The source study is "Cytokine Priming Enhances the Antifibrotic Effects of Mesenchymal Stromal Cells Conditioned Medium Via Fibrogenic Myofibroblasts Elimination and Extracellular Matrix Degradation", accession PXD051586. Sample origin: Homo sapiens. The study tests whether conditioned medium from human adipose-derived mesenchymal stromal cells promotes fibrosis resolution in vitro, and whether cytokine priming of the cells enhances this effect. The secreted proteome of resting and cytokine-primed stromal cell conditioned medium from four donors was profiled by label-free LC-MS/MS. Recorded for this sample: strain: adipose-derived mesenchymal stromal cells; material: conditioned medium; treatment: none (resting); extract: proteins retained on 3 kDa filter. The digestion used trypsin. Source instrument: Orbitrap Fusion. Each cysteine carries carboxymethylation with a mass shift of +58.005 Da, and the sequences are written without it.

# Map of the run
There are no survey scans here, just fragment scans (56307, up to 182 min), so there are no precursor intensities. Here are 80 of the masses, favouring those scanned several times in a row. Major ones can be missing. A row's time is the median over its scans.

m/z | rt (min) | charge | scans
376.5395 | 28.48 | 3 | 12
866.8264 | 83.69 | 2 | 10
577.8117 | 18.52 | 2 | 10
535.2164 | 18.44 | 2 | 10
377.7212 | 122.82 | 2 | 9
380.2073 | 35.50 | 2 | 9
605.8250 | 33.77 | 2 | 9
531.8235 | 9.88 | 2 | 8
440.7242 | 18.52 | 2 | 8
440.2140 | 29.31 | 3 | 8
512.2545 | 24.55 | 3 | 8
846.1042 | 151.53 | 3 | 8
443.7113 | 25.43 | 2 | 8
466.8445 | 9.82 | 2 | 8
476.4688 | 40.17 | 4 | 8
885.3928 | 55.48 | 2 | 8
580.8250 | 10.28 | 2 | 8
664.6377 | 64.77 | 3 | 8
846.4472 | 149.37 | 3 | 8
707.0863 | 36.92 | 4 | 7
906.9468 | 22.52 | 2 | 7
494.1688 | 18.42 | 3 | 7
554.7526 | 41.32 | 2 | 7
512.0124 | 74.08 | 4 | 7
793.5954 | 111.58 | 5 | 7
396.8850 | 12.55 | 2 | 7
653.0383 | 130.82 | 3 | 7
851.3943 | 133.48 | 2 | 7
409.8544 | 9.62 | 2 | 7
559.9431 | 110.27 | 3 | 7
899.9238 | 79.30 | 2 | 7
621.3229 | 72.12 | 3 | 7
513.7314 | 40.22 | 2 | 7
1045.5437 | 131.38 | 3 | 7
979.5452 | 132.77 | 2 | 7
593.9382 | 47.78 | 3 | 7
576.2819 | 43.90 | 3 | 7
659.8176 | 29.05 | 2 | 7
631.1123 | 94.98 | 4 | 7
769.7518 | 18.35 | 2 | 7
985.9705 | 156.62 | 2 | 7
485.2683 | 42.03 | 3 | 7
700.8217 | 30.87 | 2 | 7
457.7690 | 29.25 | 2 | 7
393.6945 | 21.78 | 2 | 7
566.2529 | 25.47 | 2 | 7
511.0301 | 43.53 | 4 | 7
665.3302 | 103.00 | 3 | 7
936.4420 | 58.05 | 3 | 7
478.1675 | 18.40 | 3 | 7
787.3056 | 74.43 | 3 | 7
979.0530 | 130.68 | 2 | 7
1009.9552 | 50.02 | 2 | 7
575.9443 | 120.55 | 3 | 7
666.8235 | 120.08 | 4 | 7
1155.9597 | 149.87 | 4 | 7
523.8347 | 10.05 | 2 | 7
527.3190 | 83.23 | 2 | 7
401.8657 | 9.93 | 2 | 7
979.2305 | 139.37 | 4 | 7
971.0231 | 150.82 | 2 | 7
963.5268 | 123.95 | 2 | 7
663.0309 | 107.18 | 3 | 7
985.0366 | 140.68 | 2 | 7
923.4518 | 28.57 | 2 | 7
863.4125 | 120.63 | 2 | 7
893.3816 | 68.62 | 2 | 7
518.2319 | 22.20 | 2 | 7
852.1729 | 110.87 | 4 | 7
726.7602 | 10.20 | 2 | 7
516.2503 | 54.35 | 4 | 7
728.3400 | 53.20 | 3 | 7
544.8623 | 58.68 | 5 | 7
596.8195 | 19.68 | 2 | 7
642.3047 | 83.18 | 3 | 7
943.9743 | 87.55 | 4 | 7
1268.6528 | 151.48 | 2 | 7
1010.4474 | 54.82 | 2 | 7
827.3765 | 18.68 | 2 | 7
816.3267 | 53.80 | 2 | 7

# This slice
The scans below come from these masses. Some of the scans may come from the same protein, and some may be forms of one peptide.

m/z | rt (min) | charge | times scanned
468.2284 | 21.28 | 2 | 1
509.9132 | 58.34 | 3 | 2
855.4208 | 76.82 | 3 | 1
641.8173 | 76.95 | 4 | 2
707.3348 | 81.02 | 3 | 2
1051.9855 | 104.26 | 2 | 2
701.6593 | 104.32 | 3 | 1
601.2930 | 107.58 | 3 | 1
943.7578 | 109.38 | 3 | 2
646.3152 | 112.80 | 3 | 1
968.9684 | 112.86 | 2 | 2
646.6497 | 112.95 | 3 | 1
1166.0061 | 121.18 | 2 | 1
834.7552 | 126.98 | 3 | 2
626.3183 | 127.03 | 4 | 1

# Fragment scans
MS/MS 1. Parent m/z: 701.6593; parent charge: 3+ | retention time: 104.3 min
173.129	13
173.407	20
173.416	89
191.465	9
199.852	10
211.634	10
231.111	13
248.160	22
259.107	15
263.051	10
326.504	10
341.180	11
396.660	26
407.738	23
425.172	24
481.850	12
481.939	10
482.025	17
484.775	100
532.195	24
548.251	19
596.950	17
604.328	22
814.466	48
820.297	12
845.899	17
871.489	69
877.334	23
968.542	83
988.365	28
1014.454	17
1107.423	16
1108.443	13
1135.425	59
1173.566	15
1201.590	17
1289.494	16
Top hit: [Gln->pyro-Glu]-QFGPYCGHGFPGPLNIETK, 90%
Protein: Complement C1s subcomponent (C1S, P09871)
Ions assigned: a2+ (231.111); y2+ (248.160); b2+ (259.107); y7++ (407.738); y9++ (484.775); y5+ (604.328); y7+ (814.466); y15++ (845.899); y8+ (871.489); y9+ (968.542); b9+ (988.365); b10+ (1135.425); b12+ (1289.494)

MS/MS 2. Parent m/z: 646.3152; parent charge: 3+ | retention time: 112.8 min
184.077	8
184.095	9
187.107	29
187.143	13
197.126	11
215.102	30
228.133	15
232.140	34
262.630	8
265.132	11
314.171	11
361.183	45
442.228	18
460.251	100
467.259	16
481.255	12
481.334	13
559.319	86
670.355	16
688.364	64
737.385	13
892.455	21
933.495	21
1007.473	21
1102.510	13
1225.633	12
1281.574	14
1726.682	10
Top hit: DVVQITCLDGFEVVEGR, 99%
Protein: Complement C1s subcomponent (C1S, P09871)
Ions assigned: a2+ (187.107); b2+ (215.102); internal-VQ (228.133); y2+ (232.140); b3+ (314.171); y3+ (361.183); b4+ (442.228); y4+ (460.251); y5+ (559.319); y6-H2O+ (670.355); y6+ (688.364); y8+ (892.455); y9+ (1007.473); b10+ (1102.510); y11+ (1281.574)

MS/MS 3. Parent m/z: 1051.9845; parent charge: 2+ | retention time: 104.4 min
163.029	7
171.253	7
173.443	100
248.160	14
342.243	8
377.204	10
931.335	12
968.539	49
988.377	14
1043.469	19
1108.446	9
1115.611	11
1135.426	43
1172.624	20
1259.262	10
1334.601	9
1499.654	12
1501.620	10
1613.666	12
Same neutral mass as scan 1, in a different charge state and at about the same time. The peaks in common include scan 1's b9+, b10+, y2+ and y9+.
Top hit: [Gln->pyro-Glu]-QFGPYCGHGFPGPLNIETK, 90%
Protein: Complement C1s subcomponent (C1S, P09871)
Ions assigned: y2+ (248.160); y3+ (377.204); b8+ (931.335); y9+ (968.539); b9+ (988.377); prec-NH3++ (1043.469); y10+ (1115.611); b10+ (1135.426); y11+ (1172.624); b14+ (1499.654); b15+ (1613.666)

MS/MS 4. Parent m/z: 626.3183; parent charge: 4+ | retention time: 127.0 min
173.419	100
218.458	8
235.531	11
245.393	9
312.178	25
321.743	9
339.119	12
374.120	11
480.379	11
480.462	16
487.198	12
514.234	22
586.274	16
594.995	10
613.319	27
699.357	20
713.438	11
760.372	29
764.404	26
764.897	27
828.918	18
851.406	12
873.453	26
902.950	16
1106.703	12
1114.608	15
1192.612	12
Top hit: ILDEEVFEGDIQQLLFVSDHR, 90%
Protein: Collagen alpha-1(V) chain (COL5A1, P20908)
Ions assigned: y2+ (312.178); internal-DEE (374.120); y4+ (514.234); y10-NH3++ (613.319); b6+ (699.357); y6+ (760.372); y13++ (764.404); y14++ (828.918); y7+ (873.453); y9+ (1114.608)

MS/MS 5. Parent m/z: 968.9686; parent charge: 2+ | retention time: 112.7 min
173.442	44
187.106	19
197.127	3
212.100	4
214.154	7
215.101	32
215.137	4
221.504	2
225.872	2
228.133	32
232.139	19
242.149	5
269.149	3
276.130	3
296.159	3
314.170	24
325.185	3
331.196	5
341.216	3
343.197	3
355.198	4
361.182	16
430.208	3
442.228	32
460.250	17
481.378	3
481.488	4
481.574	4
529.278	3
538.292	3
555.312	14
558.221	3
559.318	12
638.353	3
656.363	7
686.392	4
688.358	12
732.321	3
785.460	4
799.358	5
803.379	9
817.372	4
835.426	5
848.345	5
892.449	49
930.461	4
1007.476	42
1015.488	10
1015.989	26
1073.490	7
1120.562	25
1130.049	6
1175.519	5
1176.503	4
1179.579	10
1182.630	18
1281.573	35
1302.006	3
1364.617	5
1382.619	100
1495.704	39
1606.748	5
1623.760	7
The same neutral mass as scan 2, in a different charge state and at about the same time. Recurring here: scan 2's y2+, y3+, y4+, y5+, y6+, y8+, y9+ and y11+.
Top hit: DVVQITCLDGFEVVEGR, 99%
Protein: Complement C1s subcomponent (C1S, P09871)
Ions assigned: a2+ (187.106); internal-IT-H2O (197.127); internal-QI-CO (214.154); b2+ (215.101); internal-IT (215.137); internal-VQ (228.133); y2+ (232.139); internal-QI (242.149); b3-H2O+ (296.159); b3+ (314.170); internal-QIT-H2O (325.185); internal-VQI (341.216); internal-QIT (343.197); y3+ (361.182); b4+ (442.228); y4+ (460.250); b5+ (555.312); y5+ (559.318); b6-H2O+ (638.353); b6+ (656.363); y6+ (688.358); b7-H2O+ (799.358); y14-H2O++ (803.379); b7+ (817.372); y7+ (835.426); y8+ (892.449); b8+ (930.461); y9+ (1007.476); y10+ (1120.562); y11+ (1281.573); y12-H2O+ (1364.617); y12+ (1382.619); y13+ (1495.704); y14-NH3+ (1606.748); y14+ (1623.760)

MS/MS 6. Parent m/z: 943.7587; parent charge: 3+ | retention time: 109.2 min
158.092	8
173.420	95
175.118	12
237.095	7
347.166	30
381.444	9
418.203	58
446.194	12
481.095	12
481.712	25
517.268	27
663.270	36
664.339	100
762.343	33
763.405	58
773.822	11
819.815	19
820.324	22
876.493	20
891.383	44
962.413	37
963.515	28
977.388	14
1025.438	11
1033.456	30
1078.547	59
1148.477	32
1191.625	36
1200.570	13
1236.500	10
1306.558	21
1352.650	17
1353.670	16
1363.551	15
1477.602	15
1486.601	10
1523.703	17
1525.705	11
Top hit: REDFDVEAADSAGNCLDSLVFVAGDR, 99%
Protein: Complement C1s subcomponent (C1S, P09871)
Ions assigned: y1-NH3+ (158.092); y1+ (175.118); y3+ (347.166); y4+ (418.203); b7++ (446.194); b8++ (481.712); y5+ (517.268); b5+ (663.270); y6+ (664.339); b6+ (762.343); y7+ (763.405); b15++ (819.815); b15++ isotope (820.324); y8+ (876.493); b7+ (891.383); b8+ (962.413); y9+ (963.515); b18++ (977.388); b9+ (1033.456); y10+ (1078.547); b10+ (1148.477); y11+ (1191.625); b12+ (1306.558); y12+ (1352.650); b13+ (1363.551); b14+ (1477.602); y14+ (1523.703)

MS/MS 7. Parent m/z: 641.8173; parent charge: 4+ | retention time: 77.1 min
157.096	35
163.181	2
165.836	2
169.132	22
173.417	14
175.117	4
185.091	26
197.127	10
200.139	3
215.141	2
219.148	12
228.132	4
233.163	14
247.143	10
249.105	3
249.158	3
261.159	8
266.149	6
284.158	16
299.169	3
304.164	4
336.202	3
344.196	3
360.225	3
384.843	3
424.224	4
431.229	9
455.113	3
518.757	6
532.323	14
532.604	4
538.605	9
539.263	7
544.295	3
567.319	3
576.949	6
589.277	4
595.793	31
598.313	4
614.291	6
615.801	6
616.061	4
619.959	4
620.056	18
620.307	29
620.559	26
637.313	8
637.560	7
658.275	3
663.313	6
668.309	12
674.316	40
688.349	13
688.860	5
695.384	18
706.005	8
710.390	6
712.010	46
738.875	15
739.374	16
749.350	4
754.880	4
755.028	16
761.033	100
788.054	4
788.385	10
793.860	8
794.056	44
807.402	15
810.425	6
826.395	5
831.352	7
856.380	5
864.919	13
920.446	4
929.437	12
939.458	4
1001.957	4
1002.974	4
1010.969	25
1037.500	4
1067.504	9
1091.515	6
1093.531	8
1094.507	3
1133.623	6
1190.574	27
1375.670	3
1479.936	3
Top hit: SPVFLYEDHTGKPGPEDYPLFR, 99%
Protein: Collagen alpha-1(V) chain (COL5A1, P20908)
Ions assigned: a2+ (157.096); internal-PV-CO (169.132); y1+ (175.117); b2+ (185.091); internal-PV (197.127); internal-VF-CO (219.148); internal-FL-CO (233.163); internal-VF (247.143); internal-FL (261.159); b3-H2O+ (266.149); b3+ (284.158); internal-PVF (344.196); internal-VFL (360.225); internal-FLY (424.224); b4+ (431.229); y8++ (518.757); y4+ (532.323); y14+++ (538.605); y15+++ (576.949); y10++ (595.793); y16+++ (619.959); y21++++ (620.056); y21++++ isotope (620.307); y21++++ 2nd isotope (620.559); prec-H2O++++ (637.313); prec-NH3++++ (637.560); y17+++ (674.316); y12++ (688.349); y5+ (695.384); y18+++ (712.010); y13++ (738.875); y13++ isotope (739.374); y19+++ (761.033); y20+++ (794.056); y14++ (807.402); y21+++ (826.395); y15++ (864.919); y16-H2O++ (920.446); y16++ (929.437); y7+ (939.458); y17-H2O++ (1001.957); y17++ (1010.969); y18++ (1067.504); y9+ (1093.531); y10+ (1190.574)

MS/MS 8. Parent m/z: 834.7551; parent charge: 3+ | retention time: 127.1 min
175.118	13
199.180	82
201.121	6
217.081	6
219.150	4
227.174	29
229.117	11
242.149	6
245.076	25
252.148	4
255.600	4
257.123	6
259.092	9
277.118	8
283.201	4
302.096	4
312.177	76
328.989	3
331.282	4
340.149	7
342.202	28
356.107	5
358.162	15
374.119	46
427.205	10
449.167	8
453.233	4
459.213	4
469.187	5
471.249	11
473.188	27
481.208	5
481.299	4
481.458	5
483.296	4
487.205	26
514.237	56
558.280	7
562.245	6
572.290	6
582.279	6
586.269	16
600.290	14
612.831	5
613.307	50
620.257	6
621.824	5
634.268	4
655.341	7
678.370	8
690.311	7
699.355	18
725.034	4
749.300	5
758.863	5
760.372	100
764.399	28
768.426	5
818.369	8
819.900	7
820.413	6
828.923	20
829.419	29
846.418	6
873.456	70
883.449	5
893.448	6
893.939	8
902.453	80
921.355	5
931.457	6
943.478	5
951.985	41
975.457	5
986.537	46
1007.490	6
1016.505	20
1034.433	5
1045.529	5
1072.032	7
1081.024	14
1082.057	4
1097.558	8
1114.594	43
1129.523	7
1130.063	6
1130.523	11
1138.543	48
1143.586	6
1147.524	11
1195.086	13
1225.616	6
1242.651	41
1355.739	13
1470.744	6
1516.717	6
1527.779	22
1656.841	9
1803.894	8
Same neutral mass as scan 4, at another charge and at about the same time. Shared peaks include scan 4's b6+, y2+, y4+, y6+, y7+, y9+, y13++ and y14++.
Top hit: ILDEEVFEGDIQQLLFVSDHR, 99%
Protein: Collagen alpha-1(V) chain (COL5A1, P20908)
Ions assigned: y1+ (175.118); a2+ (199.180); internal-LD-CO (201.121); internal-DE-CO (217.081); b2+ (227.174); internal-LD (229.117); internal-IQ (242.149); internal-DE (245.076); internal-QQ (257.123); internal-EE (259.092); internal-FE (277.118); internal-EGD (302.096); y2+ (312.177); internal-LDE-H2O (340.149); b3+ (342.202); internal-DEE-H2O (356.107); internal-LDE (358.162); internal-DEE (374.119); y3+ (427.205); internal-FEGD (449.167); b4-H2O+ (453.233); b4+ (471.249); internal-DEEV (473.188); internal-LDEE (487.205); y4+ (514.237); a5+ (572.290); b5-H2O+ (582.279); b5+ (600.290); y10-H2O++ (612.831); y5+ (613.307); y10++ (621.824); y11++ (678.370); b6+ (699.355); y6+ (760.372); y13++ (764.399); y14-H2O++ (819.900); y14-NH3++ (820.413); y14++ (828.923); y14++ isotope (829.419); b7+ (846.418); y7+ (873.456); y15-H2O++ (893.448); y15-NH3++ (893.939); y15++ (902.453); y16-NH3++ (943.478); y16++ (951.985); b8+ (975.457); y8+ (986.537); y17-H2O++ (1007.490); y17++ (1016.505); y18-H2O++ (1072.032); y18++ (1081.024); y9-NH3+ (1097.558); y9+ (1114.594); y19++ (1138.543); b10+ (1147.524); y20++ (1195.086); y10-NH3+ (1225.616); y10+ (1242.651); y11+ (1355.739); y12+ (1470.744); b13+ (1516.717); y13+ (1527.779); y14+ (1656.841); y15+ (1803.894)

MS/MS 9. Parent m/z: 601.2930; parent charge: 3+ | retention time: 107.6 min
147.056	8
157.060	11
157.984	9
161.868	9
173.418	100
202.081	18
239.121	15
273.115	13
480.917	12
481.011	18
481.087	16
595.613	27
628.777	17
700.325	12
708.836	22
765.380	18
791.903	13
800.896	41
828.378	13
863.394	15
Top hit: SNALDIIFQTDLTGQK and a calcium ion in place of two protons (+37.947 Da), position not fixed by the fragments, 25%
Protein: Complement C1s subcomponent (C1S, P09871), if the peptide is right
Ions assigned: b2+ (202.081); b3+ (273.115); prec-NH3+++ (595.613); y12-NH3++ (700.325); y12++ (708.836); y13++ (765.380); y14++ (800.896)

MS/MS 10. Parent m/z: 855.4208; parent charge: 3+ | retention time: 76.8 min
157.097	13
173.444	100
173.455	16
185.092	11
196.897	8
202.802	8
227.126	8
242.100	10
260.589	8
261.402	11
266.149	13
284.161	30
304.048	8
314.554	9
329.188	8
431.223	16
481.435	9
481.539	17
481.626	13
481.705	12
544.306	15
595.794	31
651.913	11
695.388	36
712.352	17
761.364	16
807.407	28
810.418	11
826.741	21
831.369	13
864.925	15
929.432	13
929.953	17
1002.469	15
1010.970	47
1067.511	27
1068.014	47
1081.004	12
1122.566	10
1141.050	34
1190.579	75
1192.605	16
Same neutral mass as scan 7, in a different charge state and at about the same time. Shared peaks include that scan's y5+, y10+, y10++, y14++, y15++, y16++, y17++ and y18++.
Top hit: SPVFLYEDHTGKPGPEDYPLFR, 90%
Protein: Collagen alpha-1(V) chain (COL5A1, P20908)
Ions assigned: a2+ (157.097); b2+ (185.092); b3-H2O+ (266.149); b3+ (284.161); b4+ (431.223); b5+ (544.306); y10++ (595.794); y5+ (695.388); y14++ (807.407); y6+ (810.418); y15++ (864.925); y16++ (929.432); y17-NH3++ (1002.469); y17++ (1010.970); y18++ (1067.511); y18++ isotope (1068.014); y19++ (1141.050); y10+ (1190.579)

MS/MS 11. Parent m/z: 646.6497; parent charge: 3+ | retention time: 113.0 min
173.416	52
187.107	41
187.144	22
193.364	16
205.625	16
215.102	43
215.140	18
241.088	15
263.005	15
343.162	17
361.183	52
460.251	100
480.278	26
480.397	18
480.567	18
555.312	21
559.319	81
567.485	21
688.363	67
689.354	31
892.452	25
Top hit: DVVQITCLDGFEVVEGR with an M+1 precursor, 90%
Protein: Complement C1s subcomponent (C1S, P09871)
Ions assigned: a2+ (187.107); internal-IT-CO (187.144); b2+ (215.102); internal-IT (215.140); y3+ (361.183); y4+ (460.251); b5+ (555.312); y5+ (559.319); y6+ (688.363); y8+ (892.452)

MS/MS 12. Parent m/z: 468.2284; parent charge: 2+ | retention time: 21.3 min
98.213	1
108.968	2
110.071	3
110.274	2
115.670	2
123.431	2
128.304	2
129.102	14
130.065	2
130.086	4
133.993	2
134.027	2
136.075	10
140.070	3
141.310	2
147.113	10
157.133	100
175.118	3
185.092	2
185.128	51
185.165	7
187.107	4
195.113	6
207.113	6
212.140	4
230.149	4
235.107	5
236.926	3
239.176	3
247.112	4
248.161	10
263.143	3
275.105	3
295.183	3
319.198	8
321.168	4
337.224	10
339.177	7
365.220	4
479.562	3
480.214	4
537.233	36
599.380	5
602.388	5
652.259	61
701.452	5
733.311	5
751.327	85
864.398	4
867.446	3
Top hit: ALVDGCATK, 99%
Protein: Collagen alpha-1(V) chain (COL5A1, P20908)
Ions assigned: y1-H2O+ (129.102); y1-NH3+ (130.086); y1+ (147.113); a2+ (157.133); b2+ (185.128); y2-H2O+ (230.149); y2+ (248.161); y3+ (319.198); y4+ (480.214); y5+ (537.233); y6+ (652.259); y7-H2O+ (733.311); y7+ (751.327)

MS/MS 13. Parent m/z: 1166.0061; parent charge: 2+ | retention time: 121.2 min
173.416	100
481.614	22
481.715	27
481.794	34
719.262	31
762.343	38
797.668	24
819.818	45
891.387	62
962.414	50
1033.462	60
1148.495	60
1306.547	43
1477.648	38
Against scan 6, the neutral mass is about 498.26 Da lighter. Recurring here: that scan's b6+, b7+, b8+, b9+, b10+, b12+ and b15++.
Top hit: REDFDVEAADSAGNCLDSLVF, 90%
Protein: Complement C1s subcomponent (C1S, P09871)
Ions assigned: b6+ (762.343); b15++ (819.818); b7+ (891.387); b8+ (962.414); b9+ (1033.462); b10+ (1148.495); b12+ (1306.547); b14+ (1477.648)

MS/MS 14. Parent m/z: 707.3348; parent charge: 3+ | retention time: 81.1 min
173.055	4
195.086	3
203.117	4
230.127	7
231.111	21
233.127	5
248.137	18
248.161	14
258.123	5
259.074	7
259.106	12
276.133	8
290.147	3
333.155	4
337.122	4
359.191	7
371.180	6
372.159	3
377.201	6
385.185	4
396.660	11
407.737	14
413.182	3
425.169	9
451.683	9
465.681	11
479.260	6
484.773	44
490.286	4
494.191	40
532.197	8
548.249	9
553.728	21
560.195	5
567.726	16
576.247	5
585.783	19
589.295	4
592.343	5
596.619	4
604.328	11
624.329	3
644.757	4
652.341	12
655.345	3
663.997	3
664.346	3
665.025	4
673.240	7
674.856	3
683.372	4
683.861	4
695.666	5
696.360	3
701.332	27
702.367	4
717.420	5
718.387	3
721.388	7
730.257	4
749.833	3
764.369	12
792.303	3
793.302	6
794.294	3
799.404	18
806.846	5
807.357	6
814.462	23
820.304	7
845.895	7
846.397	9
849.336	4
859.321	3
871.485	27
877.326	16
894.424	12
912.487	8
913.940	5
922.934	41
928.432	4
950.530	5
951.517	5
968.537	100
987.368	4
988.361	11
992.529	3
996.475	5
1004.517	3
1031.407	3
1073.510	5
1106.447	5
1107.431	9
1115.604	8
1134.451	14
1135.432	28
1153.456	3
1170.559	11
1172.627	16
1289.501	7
Compared with scan 1, this peptide measures about 17.03 Da heavier. Recurring here: that scan's y2+, y5+, y7+, y7++, y8+, y9+, y9++ and y15++. Moved by the same mass: scan 1's b2+ to 276.133.
Top hit: QFGPYCGHGFPGPLNIETK, 99%
Protein: Complement C1s subcomponent (C1S, P09871)
Ions assigned: internal-GH (195.086); a2+ (248.137); y2+ (248.161); b2-H2O+ (258.123); b2-NH3+ (259.106); b2+ (276.133); b3+ (333.155); y3-H2O+ (359.191); y3+ (377.201); y7++ (407.737); b4-NH3+ (413.182); b8-H2O++ (465.681); internal-PGPLN (479.260); y9++ (484.773); y4+ (490.286); b9-H2O++ (494.191); b10-H2O++ (567.726); b5-NH3+ (576.247); internal-PGPLNI (592.343); y16+++ (596.619); y5+ (604.328); b12-H2O++ (644.757); y12++ (655.345); internal-PYCGHG (673.240); y13-H2O++ (674.856); y13++ (683.861); prec-H2O+++ (701.332); y6+ (717.420); b14-H2O++ (749.833); y14++ (764.369); b7-H2O+ (793.302); b15-H2O++ (806.846); y7+ (814.462); y15++ (845.895); y15++ isotope (846.397); y8+ (871.485); y16++ (894.424); y17++ (922.934); y9-H2O+ (950.530); y9-NH3+ (951.517); y9+ (968.537); b9-H2O+ (987.368); b9-NH3+ (988.361); y18++ (996.475); y10+ (1115.604); b10-H2O+ (1134.451); b10-NH3+ (1135.432); y11+ (1172.627); b12-NH3+ (1289.501)

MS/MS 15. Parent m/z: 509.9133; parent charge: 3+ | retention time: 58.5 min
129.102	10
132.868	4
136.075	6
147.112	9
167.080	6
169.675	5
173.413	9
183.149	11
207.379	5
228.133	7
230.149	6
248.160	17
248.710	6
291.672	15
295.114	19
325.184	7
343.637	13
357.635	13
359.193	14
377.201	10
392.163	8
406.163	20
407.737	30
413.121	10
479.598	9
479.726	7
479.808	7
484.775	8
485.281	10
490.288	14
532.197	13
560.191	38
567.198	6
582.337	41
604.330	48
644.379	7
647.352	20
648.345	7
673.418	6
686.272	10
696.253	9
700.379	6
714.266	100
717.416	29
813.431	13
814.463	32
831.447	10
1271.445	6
Relative to scan 14, the neutral mass is about 592.26 Da lighter. The peaks in common include that scan's y2+, y3+, y4+, y5+, y6+, y7+, y7++ and y9++.
Top hit: CGHGFPGPLNIETK, 99%
Protein: Complement C1s subcomponent (C1S, P09871)
Ions assigned: y1-H2O+ (129.102); y1+ (147.112); internal-LN (228.133); y2-H2O+ (230.149); y2+ (248.160); internal-PLN (325.184); b7++ (357.635); y3-H2O+ (359.193); y3+ (377.201); b8++ (406.163); y7++ (407.737); b4+ (413.121); y9++ (484.775); y4+ (490.288); a5+ (532.197); b5+ (560.191); y5+ (604.330); a7+ (686.272); b7-H2O+ (696.253); y6-NH3+ (700.379); b7+ (714.266); y6+ (717.416); y7+ (814.463)

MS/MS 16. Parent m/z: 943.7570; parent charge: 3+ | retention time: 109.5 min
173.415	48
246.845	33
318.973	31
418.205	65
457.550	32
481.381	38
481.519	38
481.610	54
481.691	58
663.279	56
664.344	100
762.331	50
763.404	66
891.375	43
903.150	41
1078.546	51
The same precursor as scan 6 and at about the same time. Shared peaks include that scan's b5+, b6+, b7+, y4+, y6+, y7+ and y10+.
Top hit: REDFDVEAADSAGNCLDSLVFVAGDR, 90%
Protein: Complement C1s subcomponent (C1S, P09871)
Ions assigned: y4+ (418.205); b5+ (663.279); y6+ (664.344); b6+ (762.331); y7+ (763.404); b7+ (891.375); y10+ (1078.546)

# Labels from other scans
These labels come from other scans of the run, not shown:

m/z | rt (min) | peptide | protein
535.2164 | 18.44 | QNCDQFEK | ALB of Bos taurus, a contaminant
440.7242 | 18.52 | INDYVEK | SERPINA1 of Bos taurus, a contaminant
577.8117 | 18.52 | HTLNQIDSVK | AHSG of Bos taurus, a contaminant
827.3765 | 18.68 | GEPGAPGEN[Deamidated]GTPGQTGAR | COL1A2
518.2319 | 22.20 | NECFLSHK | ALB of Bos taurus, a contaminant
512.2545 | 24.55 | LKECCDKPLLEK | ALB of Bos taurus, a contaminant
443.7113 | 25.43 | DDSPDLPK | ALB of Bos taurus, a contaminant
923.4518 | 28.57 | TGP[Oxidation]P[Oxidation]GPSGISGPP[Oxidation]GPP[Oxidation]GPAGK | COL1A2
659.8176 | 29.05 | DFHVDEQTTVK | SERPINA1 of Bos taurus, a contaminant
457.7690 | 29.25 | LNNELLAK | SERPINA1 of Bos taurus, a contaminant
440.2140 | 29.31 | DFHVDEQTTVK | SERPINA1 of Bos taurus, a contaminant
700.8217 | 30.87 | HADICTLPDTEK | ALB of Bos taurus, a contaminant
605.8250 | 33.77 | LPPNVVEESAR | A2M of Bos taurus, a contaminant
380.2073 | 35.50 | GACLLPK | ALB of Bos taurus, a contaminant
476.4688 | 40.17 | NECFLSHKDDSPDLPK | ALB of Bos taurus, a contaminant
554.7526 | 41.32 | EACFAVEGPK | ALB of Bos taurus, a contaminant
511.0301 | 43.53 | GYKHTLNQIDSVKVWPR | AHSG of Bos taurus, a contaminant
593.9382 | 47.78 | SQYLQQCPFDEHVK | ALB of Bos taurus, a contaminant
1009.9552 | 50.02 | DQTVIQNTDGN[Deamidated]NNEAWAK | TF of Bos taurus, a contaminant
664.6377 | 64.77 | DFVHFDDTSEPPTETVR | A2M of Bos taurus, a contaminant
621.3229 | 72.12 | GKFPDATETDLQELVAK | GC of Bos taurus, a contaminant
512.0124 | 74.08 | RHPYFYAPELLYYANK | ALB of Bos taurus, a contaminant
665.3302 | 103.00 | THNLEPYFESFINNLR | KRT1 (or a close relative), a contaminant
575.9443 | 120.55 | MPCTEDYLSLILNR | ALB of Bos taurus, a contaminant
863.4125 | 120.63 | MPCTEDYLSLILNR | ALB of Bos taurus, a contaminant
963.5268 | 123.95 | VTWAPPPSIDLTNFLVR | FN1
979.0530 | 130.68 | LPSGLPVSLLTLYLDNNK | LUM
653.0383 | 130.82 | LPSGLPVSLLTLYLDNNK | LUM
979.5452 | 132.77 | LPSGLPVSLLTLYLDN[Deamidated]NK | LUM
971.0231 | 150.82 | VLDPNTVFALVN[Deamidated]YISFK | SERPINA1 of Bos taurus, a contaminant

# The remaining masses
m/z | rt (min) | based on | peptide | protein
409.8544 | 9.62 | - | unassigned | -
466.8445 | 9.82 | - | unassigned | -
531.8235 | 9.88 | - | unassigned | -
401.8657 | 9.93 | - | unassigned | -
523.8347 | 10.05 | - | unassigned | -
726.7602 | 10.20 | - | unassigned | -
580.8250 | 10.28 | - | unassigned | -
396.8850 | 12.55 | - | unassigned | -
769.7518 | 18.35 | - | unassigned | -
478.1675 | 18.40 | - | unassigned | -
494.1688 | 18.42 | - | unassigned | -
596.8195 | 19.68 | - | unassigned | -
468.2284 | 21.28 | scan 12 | ALVDGCATK | COL5A1
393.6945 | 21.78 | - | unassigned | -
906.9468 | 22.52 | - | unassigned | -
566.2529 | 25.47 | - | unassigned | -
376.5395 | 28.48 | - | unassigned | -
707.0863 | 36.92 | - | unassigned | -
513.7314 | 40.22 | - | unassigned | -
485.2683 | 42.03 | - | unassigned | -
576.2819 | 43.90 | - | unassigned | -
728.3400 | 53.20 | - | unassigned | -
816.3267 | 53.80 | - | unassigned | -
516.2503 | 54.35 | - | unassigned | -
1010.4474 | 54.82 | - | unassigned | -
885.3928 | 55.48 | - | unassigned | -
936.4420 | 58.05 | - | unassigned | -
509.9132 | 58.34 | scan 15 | CGHGFPGPLNIETK | C1S
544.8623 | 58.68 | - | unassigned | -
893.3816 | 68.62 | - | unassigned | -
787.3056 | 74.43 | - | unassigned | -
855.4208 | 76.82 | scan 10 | SPVFLYEDHTGKPGPEDYPLFR | COL5A1
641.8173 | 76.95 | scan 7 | SPVFLYEDHTGKPGPEDYPLFR | COL5A1
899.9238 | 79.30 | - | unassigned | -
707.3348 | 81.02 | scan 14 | QFGPYCGHGFPGPLNIETK | C1S
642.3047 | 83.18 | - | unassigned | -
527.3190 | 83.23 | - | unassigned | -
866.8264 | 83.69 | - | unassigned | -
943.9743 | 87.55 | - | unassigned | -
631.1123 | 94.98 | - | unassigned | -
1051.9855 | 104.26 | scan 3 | [Gln->pyro-Glu]-QFGPYCGHGFPGPLNIETK | C1S
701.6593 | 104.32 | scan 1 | [Gln->pyro-Glu]-QFGPYCGHGFPGPLNIETK | C1S
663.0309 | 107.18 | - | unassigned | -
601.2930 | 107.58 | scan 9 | SNALDIIFQTDLTGQK with a calcium ion in place of two protons (+37.947 Da) (unlocalised) (only a guess) | C1S, if the peptide is right
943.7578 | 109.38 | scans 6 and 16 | REDFDVEAADSAGNCLDSLVFVAGDR | C1S
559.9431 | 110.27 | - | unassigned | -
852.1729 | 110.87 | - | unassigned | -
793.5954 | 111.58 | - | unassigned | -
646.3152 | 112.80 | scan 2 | DVVQITCLDGFEVVEGR | C1S
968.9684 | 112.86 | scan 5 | DVVQITCLDGFEVVEGR | C1S
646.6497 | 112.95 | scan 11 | DVVQITCLDGFEVVEGR with an M+1 precursor | C1S
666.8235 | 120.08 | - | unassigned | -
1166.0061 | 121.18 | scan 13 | REDFDVEAADSAGNCLDSLVF | C1S
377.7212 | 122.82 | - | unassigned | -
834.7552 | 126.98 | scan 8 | ILDEEVFEGDIQQLLFVSDHR | COL5A1
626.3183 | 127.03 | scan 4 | ILDEEVFEGDIQQLLFVSDHR | COL5A1
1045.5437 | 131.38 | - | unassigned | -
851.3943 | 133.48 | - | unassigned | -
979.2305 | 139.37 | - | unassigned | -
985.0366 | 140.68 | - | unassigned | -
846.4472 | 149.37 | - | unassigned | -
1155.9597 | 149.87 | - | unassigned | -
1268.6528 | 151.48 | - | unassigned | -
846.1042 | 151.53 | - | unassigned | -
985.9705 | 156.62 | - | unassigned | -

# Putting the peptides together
- Scans 1, 2, 3, 5, 6, 11, 13, 14, 15 and 16: 5 peptides of Complement C1s subcomponent (C1S, P09871). These scans cover residues 220-264 and 315-331 of its 688 residues. Scan 9 may belong here too.
- Scans 4, 7, 8, 10 and 12: 3 peptides of Collagen alpha-1(V) chain (COL5A1, P20908). These scans cover residues 135-156, 211-231 and 1784-1792 of its 1838 residues.